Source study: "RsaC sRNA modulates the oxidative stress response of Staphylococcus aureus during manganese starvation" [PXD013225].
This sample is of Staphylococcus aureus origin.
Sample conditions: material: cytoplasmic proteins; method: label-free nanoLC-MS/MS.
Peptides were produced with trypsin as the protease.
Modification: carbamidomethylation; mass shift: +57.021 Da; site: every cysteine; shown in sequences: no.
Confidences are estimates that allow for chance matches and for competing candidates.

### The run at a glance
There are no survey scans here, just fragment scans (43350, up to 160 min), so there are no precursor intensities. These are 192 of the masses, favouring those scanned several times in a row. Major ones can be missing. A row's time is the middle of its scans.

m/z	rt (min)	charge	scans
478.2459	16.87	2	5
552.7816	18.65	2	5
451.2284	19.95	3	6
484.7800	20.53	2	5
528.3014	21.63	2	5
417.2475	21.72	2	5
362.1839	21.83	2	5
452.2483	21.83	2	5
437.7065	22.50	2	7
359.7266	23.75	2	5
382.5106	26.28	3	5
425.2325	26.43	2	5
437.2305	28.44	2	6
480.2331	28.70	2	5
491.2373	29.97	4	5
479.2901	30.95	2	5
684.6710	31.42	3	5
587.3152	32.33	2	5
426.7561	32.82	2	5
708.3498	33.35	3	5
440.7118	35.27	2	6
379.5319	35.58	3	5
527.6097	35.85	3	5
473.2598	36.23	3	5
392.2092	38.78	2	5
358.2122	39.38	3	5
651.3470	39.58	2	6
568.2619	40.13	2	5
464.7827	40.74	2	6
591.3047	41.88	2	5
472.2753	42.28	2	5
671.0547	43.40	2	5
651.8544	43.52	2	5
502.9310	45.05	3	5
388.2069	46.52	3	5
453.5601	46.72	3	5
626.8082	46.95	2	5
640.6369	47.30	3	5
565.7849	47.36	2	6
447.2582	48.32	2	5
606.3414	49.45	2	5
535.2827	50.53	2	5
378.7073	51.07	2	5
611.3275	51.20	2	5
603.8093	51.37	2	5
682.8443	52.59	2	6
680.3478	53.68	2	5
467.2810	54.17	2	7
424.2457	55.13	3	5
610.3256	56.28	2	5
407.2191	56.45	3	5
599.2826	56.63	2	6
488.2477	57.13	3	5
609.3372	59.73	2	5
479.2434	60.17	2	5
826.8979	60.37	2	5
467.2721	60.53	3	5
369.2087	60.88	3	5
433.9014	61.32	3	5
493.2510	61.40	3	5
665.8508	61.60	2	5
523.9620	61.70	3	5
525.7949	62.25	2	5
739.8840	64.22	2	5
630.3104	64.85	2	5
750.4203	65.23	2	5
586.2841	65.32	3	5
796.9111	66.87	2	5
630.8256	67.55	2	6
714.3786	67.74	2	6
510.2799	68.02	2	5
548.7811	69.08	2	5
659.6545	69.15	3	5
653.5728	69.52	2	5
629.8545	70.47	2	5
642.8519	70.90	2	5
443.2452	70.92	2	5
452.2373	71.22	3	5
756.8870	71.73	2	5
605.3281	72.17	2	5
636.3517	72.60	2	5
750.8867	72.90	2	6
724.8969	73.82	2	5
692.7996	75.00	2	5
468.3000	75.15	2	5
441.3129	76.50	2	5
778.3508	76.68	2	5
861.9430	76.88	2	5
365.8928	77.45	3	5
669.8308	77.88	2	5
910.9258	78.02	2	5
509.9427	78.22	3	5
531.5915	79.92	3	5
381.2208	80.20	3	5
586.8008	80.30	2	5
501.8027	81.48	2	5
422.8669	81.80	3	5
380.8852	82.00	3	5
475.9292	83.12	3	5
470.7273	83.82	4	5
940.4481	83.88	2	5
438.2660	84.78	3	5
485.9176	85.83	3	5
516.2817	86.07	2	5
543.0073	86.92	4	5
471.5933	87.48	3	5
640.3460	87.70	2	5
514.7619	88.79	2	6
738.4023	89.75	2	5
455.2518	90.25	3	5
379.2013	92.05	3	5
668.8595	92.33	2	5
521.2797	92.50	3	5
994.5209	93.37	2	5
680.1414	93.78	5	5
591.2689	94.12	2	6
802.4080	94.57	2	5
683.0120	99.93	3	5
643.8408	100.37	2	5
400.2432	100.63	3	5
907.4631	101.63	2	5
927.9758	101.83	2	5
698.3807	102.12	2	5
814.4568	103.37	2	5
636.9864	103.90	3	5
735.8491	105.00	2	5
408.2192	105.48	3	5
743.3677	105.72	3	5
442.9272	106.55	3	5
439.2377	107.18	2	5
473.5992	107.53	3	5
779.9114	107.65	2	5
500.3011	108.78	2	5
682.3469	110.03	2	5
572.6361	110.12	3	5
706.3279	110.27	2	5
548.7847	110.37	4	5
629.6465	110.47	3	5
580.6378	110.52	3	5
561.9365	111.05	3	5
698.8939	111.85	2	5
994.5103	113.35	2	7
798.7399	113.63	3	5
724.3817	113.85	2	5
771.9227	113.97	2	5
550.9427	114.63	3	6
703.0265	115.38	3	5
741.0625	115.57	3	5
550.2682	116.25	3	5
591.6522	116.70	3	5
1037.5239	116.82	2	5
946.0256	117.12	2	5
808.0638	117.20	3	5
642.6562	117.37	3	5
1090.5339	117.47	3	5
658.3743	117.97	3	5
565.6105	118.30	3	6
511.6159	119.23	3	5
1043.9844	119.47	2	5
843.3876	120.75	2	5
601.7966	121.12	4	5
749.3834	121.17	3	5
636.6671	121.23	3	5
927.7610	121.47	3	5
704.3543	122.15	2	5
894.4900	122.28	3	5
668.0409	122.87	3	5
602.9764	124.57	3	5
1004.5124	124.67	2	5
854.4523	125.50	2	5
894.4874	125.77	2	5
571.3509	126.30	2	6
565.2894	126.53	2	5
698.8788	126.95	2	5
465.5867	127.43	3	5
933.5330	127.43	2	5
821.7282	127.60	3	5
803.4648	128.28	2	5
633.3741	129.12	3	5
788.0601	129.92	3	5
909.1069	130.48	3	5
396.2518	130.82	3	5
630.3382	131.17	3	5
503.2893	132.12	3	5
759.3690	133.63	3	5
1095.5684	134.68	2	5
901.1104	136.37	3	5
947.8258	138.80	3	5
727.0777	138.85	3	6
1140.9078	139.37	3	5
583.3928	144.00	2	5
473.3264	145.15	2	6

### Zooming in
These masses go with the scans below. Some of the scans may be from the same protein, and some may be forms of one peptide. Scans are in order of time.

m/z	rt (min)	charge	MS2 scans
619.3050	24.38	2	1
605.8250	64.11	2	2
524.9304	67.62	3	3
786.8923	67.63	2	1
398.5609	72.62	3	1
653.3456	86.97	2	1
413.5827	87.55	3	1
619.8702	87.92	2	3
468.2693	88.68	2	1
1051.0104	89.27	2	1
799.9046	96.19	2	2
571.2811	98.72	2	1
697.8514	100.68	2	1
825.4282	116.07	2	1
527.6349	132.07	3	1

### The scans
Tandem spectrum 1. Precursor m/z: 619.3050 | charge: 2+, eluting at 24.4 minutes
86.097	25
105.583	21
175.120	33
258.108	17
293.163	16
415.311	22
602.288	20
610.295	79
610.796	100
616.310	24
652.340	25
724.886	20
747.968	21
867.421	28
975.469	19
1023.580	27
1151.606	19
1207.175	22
Annotation: y1 +R (175.120) | y5 (616.310) | y7 +NH (867.421) | b2 +QE (258.108) | p-H2O++ (610.295) | p-NH3++ (610.796) | L/I immonium (86.097)
Peptide: QEINHNNVNR (fairly high, 90%)
Protein: RNA-binding transcriptional accessory protein (G0Y31_10005, A0A6G4N6W0)

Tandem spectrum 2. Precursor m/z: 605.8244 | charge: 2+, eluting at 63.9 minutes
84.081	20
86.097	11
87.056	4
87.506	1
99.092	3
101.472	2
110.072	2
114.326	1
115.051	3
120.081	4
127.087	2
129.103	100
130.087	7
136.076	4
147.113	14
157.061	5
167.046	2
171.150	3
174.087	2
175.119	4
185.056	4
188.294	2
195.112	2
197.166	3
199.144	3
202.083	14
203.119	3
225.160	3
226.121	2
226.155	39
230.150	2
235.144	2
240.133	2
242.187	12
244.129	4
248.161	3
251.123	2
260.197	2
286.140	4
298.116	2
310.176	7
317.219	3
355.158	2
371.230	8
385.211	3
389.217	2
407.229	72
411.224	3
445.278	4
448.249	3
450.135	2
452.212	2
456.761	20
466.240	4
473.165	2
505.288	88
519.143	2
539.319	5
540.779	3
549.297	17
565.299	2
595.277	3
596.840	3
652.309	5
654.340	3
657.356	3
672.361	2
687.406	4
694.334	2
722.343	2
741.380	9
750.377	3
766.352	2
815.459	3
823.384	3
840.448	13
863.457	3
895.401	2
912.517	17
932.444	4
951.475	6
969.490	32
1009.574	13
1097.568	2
Annotation: y1 +K (147.113) | y2 +L (260.197) | y3 +G (317.219) | y4 +Q (445.278) | y6 +EI (687.406) | y7 +Q (815.459) | y8 +P (912.517) | y8++ (456.761) | y9 +P (1009.574) | y9++ (505.288) | b2 +SN (202.083) | y1-H2O (129.103) | y1-NH3 (130.087) | y8-NH3++ (448.249) | b2-NH3 (185.056) | a2 (174.087) | int PPQE (452.212) | int PPQEI (565.299) | K-NH3 immonium (84.081) | L/I immonium (86.097) | N immonium (87.056)
Peptide: SNPPQEIQGLK (high, 99%)
Protein: Phosphoglucomutase (pgcA, Q99RE2)
Another precursor seems to contribute: LKEVSDKYTK [z=2] - b2 (242.187) | y2 (248.161) | b3 (371.230) | y3 (411.224) | y4 (539.319) | b6 (672.361) | y6 (741.380) | y7 (840.448) | y8 (969.490)

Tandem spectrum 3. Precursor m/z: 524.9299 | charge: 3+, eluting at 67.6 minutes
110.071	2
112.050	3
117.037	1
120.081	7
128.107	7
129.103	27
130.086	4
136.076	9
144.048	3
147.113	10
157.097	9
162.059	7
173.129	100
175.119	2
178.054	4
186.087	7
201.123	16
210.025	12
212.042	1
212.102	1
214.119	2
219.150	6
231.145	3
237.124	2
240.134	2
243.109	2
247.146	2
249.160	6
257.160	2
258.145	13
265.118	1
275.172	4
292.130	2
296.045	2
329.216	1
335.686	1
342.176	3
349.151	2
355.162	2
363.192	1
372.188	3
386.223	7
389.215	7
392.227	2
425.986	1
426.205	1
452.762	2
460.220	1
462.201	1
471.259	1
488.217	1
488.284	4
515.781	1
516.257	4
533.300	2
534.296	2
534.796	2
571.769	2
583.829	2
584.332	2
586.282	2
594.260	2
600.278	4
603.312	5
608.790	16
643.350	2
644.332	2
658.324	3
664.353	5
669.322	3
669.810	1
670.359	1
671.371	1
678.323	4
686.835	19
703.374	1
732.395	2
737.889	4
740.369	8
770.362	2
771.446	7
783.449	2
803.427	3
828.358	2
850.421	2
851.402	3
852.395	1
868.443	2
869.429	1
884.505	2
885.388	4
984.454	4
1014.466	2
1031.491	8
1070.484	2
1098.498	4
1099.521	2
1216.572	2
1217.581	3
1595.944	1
Annotation: y1 +K (147.113) | y2 +Q (275.172) | y3 +N (389.215) | y4 +V (488.284) | y5 +D (603.312) | y6 +H (740.369) | y8 +YQ (1031.491) | y10 +GQ (1216.572) | y10++ (608.790) | y11++ +V (658.324) | y12++ +G (686.835) | b2 +SI (201.123) | b3 +G (258.145) | y1-H2O (129.103) | y1-NH3 (130.086) | y2-H2O (257.160) | y3-NH3 (372.188) | y4-NH3 (471.259) | y5-NH3 (586.282) | y7-H2O (850.421) | y7-NH3 (851.402) | y7-NH3++ (426.205) | y8-NH3 (1014.466) | y9-NH3++ (571.769) | y10-NH3++ (600.278) | y12-NH3++ (678.323) | b3-H2O (240.134) | a2 (173.129) | int GV (157.097) | int GQ (186.087) | int VN (214.119) | int NQ (243.109) | int QY (292.130) | int VNQ (342.176) | int GQY (349.151) | H immonium (110.071) | Y immonium (136.076) | y10 M+1 (1217.581)
Peptide: SIGVGQYQHDVNQK (high, 99%)
Protein: RNA-binding transcriptional accessory protein (G0Y31_10005, A0A6G4N6W0)

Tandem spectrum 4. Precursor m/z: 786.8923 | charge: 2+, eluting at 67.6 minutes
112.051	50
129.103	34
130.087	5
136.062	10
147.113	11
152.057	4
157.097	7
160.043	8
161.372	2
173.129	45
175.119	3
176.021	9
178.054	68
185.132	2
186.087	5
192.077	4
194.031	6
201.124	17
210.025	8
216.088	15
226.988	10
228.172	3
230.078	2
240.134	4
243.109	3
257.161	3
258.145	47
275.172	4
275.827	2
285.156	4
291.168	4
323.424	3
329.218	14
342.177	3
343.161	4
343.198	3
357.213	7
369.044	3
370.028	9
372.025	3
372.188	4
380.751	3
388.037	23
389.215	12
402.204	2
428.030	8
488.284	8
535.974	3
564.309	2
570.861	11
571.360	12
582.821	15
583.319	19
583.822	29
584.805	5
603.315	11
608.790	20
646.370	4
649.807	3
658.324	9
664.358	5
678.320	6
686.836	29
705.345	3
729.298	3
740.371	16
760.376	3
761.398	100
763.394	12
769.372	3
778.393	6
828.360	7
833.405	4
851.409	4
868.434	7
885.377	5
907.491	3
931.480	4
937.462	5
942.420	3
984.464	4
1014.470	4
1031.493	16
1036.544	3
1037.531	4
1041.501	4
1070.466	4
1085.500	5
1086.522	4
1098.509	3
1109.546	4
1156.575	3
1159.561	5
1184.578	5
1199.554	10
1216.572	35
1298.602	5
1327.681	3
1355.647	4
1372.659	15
Same neutral mass as scan 3, in a different charge state and at about the same time. Shared peaks include that scan's y4, y5, y6, y8, y10, y10++, y11++ and y12++.
Annotation: y1 +K (147.113) | y2 +Q (275.172) | y3 +N (389.215) | y4 +V (488.284) | y5 +D (603.315) | y6 +H (740.371) | y7 +Q (868.434) | y8 +Y (1031.493) | y9 +Q (1159.561) | y10 +G (1216.572) | y10++ (608.790) | y11++ +V (658.324) | y12 +G (1372.659) | y12++ (686.836) | b2 +SI (201.124) | b3 +G (258.145) | b4 +V (357.213) | b10 (1085.500) | b11 +V (1184.578) | b12 +N (1298.602) | b12++ (649.807) | y1-H2O (129.103) | y1-NH3 (130.087) | y2-H2O (257.161) | y3-NH3 (372.188) | y7-NH3 (851.409) | y8-NH3 (1014.470) | y10-NH3 (1199.554) | y12-NH3 (1355.647) | y12-NH3++ (678.320) | b3-H2O (240.134) | a2 (173.129) | a4 (329.218) | a11 (1156.575) | int VGQ (285.156) | int VNQ (342.177)
Peptide: SIGVGQYQHDVNQK (high, 99%)
Protein: RNA-binding transcriptional accessory protein (G0Y31_10005, A0A6G4N6W0)

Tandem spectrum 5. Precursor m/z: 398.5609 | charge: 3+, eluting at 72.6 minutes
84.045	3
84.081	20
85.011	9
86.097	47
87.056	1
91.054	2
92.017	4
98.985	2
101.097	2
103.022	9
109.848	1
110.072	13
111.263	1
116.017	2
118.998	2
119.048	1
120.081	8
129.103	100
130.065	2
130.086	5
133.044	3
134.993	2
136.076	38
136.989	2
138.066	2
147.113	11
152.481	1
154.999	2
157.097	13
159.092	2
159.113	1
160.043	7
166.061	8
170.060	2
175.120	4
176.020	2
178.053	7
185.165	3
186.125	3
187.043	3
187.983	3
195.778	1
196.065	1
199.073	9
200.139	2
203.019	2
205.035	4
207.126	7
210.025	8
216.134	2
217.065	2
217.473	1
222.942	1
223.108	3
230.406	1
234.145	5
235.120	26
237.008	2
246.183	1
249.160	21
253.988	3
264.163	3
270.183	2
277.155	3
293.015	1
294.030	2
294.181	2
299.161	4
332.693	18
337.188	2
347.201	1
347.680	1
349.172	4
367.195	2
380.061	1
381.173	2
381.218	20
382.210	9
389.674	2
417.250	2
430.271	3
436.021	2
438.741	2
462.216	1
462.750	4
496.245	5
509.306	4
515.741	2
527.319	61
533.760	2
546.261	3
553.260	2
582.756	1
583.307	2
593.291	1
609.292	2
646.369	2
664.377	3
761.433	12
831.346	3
Annotation: y1 +K (147.113) | y2 +S (234.145) | y4 +PV (430.271) | y5 +P (527.319) | y5++ (264.163) | y6 +H (664.377) | y6++ (332.693) | y7 +P (761.433) | y7++ (381.218) | y8++ +Y (462.750) | b2 +GV (157.097) | b3 +I (270.183) | y1-NH3 (130.086) | y2-H2O (216.134) | y4-NH3++ (207.126) | y5-H2O (509.306) | y6-H2O (646.369) | a2 (129.103) | int PH (235.120) | int IY-CO (249.160) | int IY (277.155) | int PPV (294.181) | K-NH3 immonium (84.081) | L/I immonium (86.097) | H immonium (110.072) | Y immonium (136.076)
Peptide: GVIYPHPPVSK (high, 99%)
Protein: RNA-binding transcriptional accessory protein (G0Y31_10005, A0A6G4N6W0)

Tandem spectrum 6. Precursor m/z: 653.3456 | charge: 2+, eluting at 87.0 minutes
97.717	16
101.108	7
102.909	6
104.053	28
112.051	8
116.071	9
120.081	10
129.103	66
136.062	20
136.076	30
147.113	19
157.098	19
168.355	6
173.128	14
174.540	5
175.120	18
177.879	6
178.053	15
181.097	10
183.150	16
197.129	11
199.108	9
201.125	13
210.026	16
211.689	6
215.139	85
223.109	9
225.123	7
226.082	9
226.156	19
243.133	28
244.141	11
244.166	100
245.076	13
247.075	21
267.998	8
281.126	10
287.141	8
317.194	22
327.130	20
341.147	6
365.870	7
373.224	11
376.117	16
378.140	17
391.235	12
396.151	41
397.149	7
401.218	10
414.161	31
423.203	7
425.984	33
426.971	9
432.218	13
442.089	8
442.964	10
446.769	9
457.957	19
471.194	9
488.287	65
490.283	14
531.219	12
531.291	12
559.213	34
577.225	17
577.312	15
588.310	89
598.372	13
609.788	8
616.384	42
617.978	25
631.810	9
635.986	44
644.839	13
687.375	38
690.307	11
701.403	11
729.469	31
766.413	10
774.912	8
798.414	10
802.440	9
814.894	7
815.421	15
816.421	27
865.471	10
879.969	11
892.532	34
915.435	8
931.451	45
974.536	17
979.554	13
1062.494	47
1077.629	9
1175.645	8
Annotation: y1 +K (147.113) | y2 +P (244.166) | y3 +F (391.235) | y4 +P (488.287) | y5 +K (616.384) | y6 +I (729.469) | y7 +Y (892.532) | y7++ (446.769) | y8 +S (979.554) | y8++ (490.283) | b2 +(pyro)-QN (226.082) | b3 +T (327.130) | b4 +S (414.161) | b5 +Y (577.225) | b6 +I (690.307) | y1-H2O (129.103) | y2-H2O (226.156) | y3-H2O (373.224) | b4-H2O (396.151) | b5-H2O (559.213) | p-NH3++ (644.839) | K immonium (101.108) | F immonium (120.081) | Y immonium (136.076)
Peptide: (pyro)-QNTSYIKPFPK (high, 99%)
Protein: Phosphoglucomutase (pgcA, Q99RE2)

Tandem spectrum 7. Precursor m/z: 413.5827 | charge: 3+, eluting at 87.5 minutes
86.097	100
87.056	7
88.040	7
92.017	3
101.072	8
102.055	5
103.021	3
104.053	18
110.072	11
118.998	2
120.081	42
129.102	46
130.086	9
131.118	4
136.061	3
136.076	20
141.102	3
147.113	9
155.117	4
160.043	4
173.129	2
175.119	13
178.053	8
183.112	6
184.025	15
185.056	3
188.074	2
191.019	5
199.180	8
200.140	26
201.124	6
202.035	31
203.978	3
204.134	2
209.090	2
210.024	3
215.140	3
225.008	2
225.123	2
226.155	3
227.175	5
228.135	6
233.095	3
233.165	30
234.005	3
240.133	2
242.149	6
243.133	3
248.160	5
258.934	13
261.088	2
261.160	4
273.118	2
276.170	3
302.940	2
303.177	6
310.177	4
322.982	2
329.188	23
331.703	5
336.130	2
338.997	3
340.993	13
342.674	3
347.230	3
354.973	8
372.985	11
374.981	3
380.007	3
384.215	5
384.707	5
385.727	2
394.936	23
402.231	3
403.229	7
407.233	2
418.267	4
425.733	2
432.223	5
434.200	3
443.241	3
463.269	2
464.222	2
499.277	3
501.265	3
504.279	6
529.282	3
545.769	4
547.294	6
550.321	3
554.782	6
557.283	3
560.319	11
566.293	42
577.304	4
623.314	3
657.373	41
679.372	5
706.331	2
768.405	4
Annotation: y1 +K (147.113) | y2 +G (204.134) | y4 +MK (463.269) | y5 +P (560.319) | y6 +P (657.373) | y6++ (329.188) | b2 +NL (228.135) | y1-H2O (129.102) | y1-NH3 (130.086) | y7-NH3 (768.405) | y7-NH3++ (384.707) | a1 (87.056) | a2 (200.140) | L/I immonium (86.097) | Q immonium (101.072) | M immonium (104.053)
Peptide: NLLLQPPMKGK (fairly high, 95%)
Protein: RNA-binding transcriptional accessory protein (G0Y31_10005, A0A6G4N6W0)

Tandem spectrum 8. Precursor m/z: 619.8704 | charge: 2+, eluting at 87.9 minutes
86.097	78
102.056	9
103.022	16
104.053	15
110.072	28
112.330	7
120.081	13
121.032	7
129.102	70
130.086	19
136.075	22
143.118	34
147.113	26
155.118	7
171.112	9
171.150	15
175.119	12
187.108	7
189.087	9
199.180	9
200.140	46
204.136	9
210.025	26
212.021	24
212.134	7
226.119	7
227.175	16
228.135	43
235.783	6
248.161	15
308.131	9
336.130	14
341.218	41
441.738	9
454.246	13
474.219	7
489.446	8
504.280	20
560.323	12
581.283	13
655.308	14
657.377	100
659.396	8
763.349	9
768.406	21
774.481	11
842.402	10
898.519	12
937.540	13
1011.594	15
Same neutral mass as scan 7, in a different charge state and at about the same time. The peaks in common include that scan's b2, y1, y2, y5 and y6.
Annotation: y1 +K (147.113) | y2 +G (204.136) | y5 +PMK (560.323) | y6 +P (657.377) | y8 +LQ (898.519) | b2 +NL (228.135) | b3 +L (341.218) | y1-H2O (129.102) | y1-NH3 (130.086) | y2-NH3 (187.108) | y7-NH3 (768.406) | a2 (200.140) | int LL-CO (199.180) | int QP (226.119) | int LL (227.175) | int PPMK (454.246) | L/I immonium (86.097) | M immonium (104.053)
Peptide: NLLLQPPMKGK (high, 99%)
Protein: RNA-binding transcriptional accessory protein (G0Y31_10005, A0A6G4N6W0)

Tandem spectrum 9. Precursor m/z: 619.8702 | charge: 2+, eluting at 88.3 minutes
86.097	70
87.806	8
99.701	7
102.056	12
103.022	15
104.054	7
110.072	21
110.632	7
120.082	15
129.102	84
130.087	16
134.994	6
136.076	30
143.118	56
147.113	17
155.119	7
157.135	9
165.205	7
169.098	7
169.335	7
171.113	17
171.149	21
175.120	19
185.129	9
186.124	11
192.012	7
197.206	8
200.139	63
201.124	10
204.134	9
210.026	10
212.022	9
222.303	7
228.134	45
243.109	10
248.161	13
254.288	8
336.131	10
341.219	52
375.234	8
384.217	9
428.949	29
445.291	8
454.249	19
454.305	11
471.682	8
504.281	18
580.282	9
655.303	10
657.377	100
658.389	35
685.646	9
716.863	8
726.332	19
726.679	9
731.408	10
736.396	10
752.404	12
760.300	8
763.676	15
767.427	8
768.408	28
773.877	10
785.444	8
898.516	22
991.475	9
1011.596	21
Same precursor as scan 8 and at about the same time. Recurring here: that scan's b2, b3, y1, y2, y6 and y8.
Annotation: y1 +K (147.113) | y2 +G (204.134) | y6 (657.377) | y7 +Q (785.444) | y8 +L (898.516) | y9 +L (1011.596) | b2 +NL (228.134) | b3 +L (341.219) | b4 +L (454.305) | y1-H2O (129.102) | y1-NH3 (130.087) | y2-H2O (186.124) | y7-NH3 (768.408) | a2 (200.139) | int PPMK (454.249) | L/I immonium (86.097) | M immonium (104.054)
Peptide: NLLLQPPMKGK (high, 99%)
Protein: RNA-binding transcriptional accessory protein (G0Y31_10005, A0A6G4N6W0)

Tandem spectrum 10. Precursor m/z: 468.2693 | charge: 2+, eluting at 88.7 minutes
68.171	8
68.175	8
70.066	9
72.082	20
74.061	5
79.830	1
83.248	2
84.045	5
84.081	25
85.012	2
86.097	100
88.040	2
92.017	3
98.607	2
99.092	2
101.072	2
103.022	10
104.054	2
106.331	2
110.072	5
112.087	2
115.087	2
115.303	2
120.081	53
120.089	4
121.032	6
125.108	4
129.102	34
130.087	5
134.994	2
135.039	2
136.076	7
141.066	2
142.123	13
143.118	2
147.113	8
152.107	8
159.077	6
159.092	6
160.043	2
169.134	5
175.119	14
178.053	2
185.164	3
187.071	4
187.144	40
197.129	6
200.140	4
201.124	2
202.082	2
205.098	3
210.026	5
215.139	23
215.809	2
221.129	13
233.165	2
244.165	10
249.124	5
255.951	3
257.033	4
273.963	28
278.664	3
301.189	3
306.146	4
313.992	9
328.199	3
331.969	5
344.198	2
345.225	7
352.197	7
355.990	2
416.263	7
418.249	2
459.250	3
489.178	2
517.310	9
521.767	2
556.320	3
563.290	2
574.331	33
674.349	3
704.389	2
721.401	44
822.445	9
Annotation: y1 +R (175.119) | y3 +GI (345.225) | y4 +A (416.263) | y5 +T (517.310) | y6 +G (574.331) | y7 +F (721.401) | y8 +T (822.445) | b2 +LT (215.139) | y3-NH3 (328.199) | y6-H2O (556.320) | y6-H2O++ (278.664) | y7-H2O++ (352.197) | b2-H2O (197.129) | b3-H2O (344.198) | a2 (187.144) | int GT-H2O (141.066) | int GT (159.077) | int FG (205.098) | int TF-CO (221.129) | int TF (249.124) | int TFG (306.146) | T immonium (74.061) | L/I immonium (86.097) | R-NH3 immonium (112.087) | F immonium (120.081)
Peptide: LTFGTAGIR (high, 99%)
Protein: Phosphoglucomutase (pgcA, Q99RE2)

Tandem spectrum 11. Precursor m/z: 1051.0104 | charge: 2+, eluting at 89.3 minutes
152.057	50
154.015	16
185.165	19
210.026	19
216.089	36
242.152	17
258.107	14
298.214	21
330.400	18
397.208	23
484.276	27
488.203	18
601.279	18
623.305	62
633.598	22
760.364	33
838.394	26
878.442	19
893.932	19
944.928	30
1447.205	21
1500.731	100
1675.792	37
Annotation: y3 +SYK (397.208) | y5 +PE (623.305) | y6 +H (760.364) | y13 (1500.731) | y17++ (944.928) | b6 (601.279) | a2 (185.165)
Peptide: IVDGSEPLDNTSIHPESYK (fairly high, 90%)
Protein: RNA-binding transcriptional accessory protein (G0Y31_10005, A0A6G4N6W0)

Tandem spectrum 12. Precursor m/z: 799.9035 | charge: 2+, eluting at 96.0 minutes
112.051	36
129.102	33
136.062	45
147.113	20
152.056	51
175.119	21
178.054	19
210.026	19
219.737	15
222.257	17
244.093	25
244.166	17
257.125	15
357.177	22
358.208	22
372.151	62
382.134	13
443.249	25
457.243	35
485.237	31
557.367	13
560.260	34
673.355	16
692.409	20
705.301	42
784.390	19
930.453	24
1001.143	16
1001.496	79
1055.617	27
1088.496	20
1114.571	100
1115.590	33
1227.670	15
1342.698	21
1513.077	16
Annotation: y1 +K (147.113) | y2 +P (244.166) | y3 +N (358.208) | y5 +SD (560.260) | y6 +I (673.355) | y8 +EQ (930.453) | y9 +A (1001.496) | y10 +I (1114.571) | y11 +I (1227.670) | y12 +D (1342.698) | b3 +GAQ (257.125) | b4 +D (372.151) | b5 +I (485.237) | y1-H2O (129.102) | y7-NH3 (784.390) | a5 (457.243) | int QD (244.093) | int QDI (357.177)
Peptide: GAQDIIAEQISDNPK (high, 99%)
Protein: RNA-binding transcriptional accessory protein (G0Y31_10005, A0A6G4N6W0)

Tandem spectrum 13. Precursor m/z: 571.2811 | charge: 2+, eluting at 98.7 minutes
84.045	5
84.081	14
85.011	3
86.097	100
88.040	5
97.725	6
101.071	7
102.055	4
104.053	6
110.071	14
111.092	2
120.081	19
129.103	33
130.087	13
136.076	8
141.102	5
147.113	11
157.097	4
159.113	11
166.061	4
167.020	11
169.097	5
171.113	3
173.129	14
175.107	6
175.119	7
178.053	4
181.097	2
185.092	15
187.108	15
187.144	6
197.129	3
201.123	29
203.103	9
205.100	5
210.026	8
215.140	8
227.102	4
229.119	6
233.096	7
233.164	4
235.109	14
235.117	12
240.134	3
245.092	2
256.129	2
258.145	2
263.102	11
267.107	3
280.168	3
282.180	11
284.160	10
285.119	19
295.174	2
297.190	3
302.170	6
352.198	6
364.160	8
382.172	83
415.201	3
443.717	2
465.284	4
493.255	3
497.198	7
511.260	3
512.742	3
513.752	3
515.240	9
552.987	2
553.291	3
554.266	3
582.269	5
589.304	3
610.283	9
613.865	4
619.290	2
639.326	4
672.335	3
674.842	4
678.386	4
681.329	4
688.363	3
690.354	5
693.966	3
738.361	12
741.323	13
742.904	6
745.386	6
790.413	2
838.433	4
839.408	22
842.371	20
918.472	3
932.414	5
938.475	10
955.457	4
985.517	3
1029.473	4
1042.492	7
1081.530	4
Annotation: y2 +HE (285.119) | y3 +P (382.172) | y4 +D (497.198) | y5 +I (610.283) | y6 +M (741.323) | y7 +T (842.371) | y8 +L (955.457) | y9 +S (1042.492) | b2 +VS (187.108) | y2-H2O (267.107) | y3-H2O (364.160) | y9-H2O++ (512.742) | b2-H2O (169.097) | b3-H2O (282.180) | a2 (159.113) | int SLT-H2O (284.160) | int SLT (302.170) | E-H2O immonium (84.045) | L/I immonium (86.097) | D immonium (88.040) | E immonium (102.055) | M immonium (104.053) | H immonium (110.071)
Peptide: VSLTMIDPHE (high, 99%)
Protein: RNA-binding transcriptional accessory protein (G0Y31_10005, A0A6G4N6W0)

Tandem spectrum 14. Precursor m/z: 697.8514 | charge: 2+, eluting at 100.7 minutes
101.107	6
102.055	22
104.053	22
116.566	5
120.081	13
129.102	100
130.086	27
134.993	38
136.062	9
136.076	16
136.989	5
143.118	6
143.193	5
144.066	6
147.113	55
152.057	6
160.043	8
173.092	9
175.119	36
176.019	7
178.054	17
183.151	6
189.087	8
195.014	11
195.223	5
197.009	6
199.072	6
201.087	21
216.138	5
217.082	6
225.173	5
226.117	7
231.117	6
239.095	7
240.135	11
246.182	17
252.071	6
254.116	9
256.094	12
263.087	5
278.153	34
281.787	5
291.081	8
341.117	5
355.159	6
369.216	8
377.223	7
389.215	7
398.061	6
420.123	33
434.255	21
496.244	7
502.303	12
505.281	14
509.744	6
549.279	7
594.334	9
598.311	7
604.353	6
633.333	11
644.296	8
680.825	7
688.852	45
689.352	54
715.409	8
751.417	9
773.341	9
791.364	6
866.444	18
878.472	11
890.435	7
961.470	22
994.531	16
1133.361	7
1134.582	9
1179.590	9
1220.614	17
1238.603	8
Annotation: y1 +K (147.113) | y2 +V (246.182) | y3 +M (377.223) | y4 +Q (505.281) | y5 +V (604.353) | y6 +F (751.417) | y7 +D (866.444) | y8 +K (994.531) | y11++ +AAE (633.333) | b2 +EA (201.087) | b6 (644.296) | b7 +F (791.364) | b8 +V (890.435) | b9++ +Q (509.744) | y1-H2O (129.102) | y1-NH3 (130.086) | b3-H2O (254.116) | b7-H2O (773.341) | a1 (102.055) | a2 (173.092) | p-H2O++ (688.852) | p-NH3++ (689.352) | K immonium (101.107) | M immonium (104.053) | F immonium (120.081)
Peptide: EAAEKDFVQMVK (high, 99%)
Protein: RNA-binding transcriptional accessory protein (G0Y31_10005, A0A6G4N6W0)

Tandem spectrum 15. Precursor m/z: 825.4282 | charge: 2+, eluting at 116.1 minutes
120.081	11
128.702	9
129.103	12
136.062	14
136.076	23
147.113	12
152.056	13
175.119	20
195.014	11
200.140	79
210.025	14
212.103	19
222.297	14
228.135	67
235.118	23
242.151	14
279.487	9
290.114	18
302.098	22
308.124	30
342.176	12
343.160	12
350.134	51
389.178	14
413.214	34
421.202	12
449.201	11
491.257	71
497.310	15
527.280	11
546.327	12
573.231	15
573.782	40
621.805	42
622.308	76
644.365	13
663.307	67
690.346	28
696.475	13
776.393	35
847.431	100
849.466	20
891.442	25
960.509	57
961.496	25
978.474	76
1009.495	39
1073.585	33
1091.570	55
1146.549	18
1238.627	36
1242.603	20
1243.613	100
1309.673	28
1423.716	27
Annotation: y1 +R (175.119) | y5 (491.257) | y7 +GN(deam) (663.307) | y8 +I (776.393) | y9 +A (847.431) | y10 +I (960.509) | y11 +L (1073.585) | b3 +AYD (350.134) | b4 +V (449.201) | b6 +QL (690.346) | int AIG (242.151) | int DVQ (343.160) | Y immonium (136.076)
Peptide: AYDVQLIAIGN(deam)GTASR (high, 98%)
Protein: RNA-binding transcriptional accessory protein (G0Y31_10005, A0A6G4N6W0)

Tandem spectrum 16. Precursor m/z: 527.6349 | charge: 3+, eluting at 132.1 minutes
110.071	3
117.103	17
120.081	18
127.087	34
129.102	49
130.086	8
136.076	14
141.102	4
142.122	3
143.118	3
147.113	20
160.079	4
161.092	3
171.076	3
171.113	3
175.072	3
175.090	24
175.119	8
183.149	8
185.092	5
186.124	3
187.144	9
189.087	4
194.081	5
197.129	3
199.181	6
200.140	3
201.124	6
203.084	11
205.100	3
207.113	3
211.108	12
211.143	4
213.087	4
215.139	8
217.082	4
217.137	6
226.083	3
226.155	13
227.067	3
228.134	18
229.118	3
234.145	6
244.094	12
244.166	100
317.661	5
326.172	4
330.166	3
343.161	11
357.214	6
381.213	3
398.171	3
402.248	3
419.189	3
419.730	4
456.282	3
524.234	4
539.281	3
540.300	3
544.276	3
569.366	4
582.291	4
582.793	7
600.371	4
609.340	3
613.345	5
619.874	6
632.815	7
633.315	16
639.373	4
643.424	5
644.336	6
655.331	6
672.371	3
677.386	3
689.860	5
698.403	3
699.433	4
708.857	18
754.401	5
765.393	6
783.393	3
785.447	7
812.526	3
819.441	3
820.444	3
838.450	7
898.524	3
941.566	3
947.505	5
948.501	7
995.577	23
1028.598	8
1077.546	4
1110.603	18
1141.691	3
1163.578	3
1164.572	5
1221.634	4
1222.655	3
Annotation: y1 +K (147.113) | y2 +P (244.166) | y5 +KID (600.371) | y7 +LV (812.526) | y8 +E (941.566) | y9 +S (1028.598) | y10 +L (1141.691) | y11++ +P (619.874) | y12++ +D (677.386) | b2 +VQ (228.134) | b3 +D (343.161) | y1-H2O (129.102) | y1-NH3 (130.086) | y2-H2O (226.155) | b2-NH3 (211.108) | a2 (200.140) | int DPL (326.172) | int LSE (330.166) | int KID (357.214) | int VKID (456.282) | int PLSEL (540.300) | int PLSELV (639.373)
Peptide: VQDPLSELVKIDPK (high, 99%)
Protein: RNA-binding transcriptional accessory protein (G0Y31_10005, A0A6G4N6W0)

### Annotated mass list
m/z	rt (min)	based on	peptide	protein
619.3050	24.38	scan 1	QEINHNNVNR	RNA-binding transcriptional accessory protein (A0A6G4N6W0)
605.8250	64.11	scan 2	SNPPQEIQGLK	pgcA
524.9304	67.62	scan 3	SIGVGQYQHDVNQK	RNA-binding transcriptional accessory protein (A0A6G4N6W0)
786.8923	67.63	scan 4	SIGVGQYQHDVNQK	RNA-binding transcriptional accessory protein (A0A6G4N6W0)
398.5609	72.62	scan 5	GVIYPHPPVSK	RNA-binding transcriptional accessory protein (A0A6G4N6W0)
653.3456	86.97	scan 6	(pyro)-QNTSYIKPFPK	pgcA
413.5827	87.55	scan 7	NLLLQPPMKGK	RNA-binding transcriptional accessory protein (A0A6G4N6W0)
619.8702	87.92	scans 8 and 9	NLLLQPPMKGK	RNA-binding transcriptional accessory protein (A0A6G4N6W0)
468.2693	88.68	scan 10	LTFGTAGIR	pgcA
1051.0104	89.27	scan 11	IVDGSEPLDNTSIHPESYK	RNA-binding transcriptional accessory protein (A0A6G4N6W0)
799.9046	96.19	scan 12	GAQDIIAEQISDNPK	RNA-binding transcriptional accessory protein (A0A6G4N6W0)
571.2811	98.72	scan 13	VSLTMIDPHE	RNA-binding transcriptional accessory protein (A0A6G4N6W0)
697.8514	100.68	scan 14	EAAEKDFVQMVK	RNA-binding transcriptional accessory protein (A0A6G4N6W0)
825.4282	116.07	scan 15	AYDVQLIAIGN(deam)GTASR	RNA-binding transcriptional accessory protein (A0A6G4N6W0)
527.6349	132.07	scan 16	VQDPLSELVKIDPK	RNA-binding transcriptional accessory protein (A0A6G4N6W0)

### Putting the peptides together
- Scans 1, 3, 4, 5, 7, 8, 9, 11, 12, 13, 14, 15 and 16: 10 peptides of RNA-binding transcriptional accessory protein (G0Y31_10005, A0A6G4N6W0). These scans cover residues 159-173, 251-260, 305-315, 343-353, 355-382, 439-466, 545-563 and 707-716 of its 716 residues.
- Scans 2, 6 and 10: 3 peptides of Phosphoglucomutase (pgcA, Q99RE2). These scans cover residues 42-50, 190-200 and 467-477 of its 552 residues.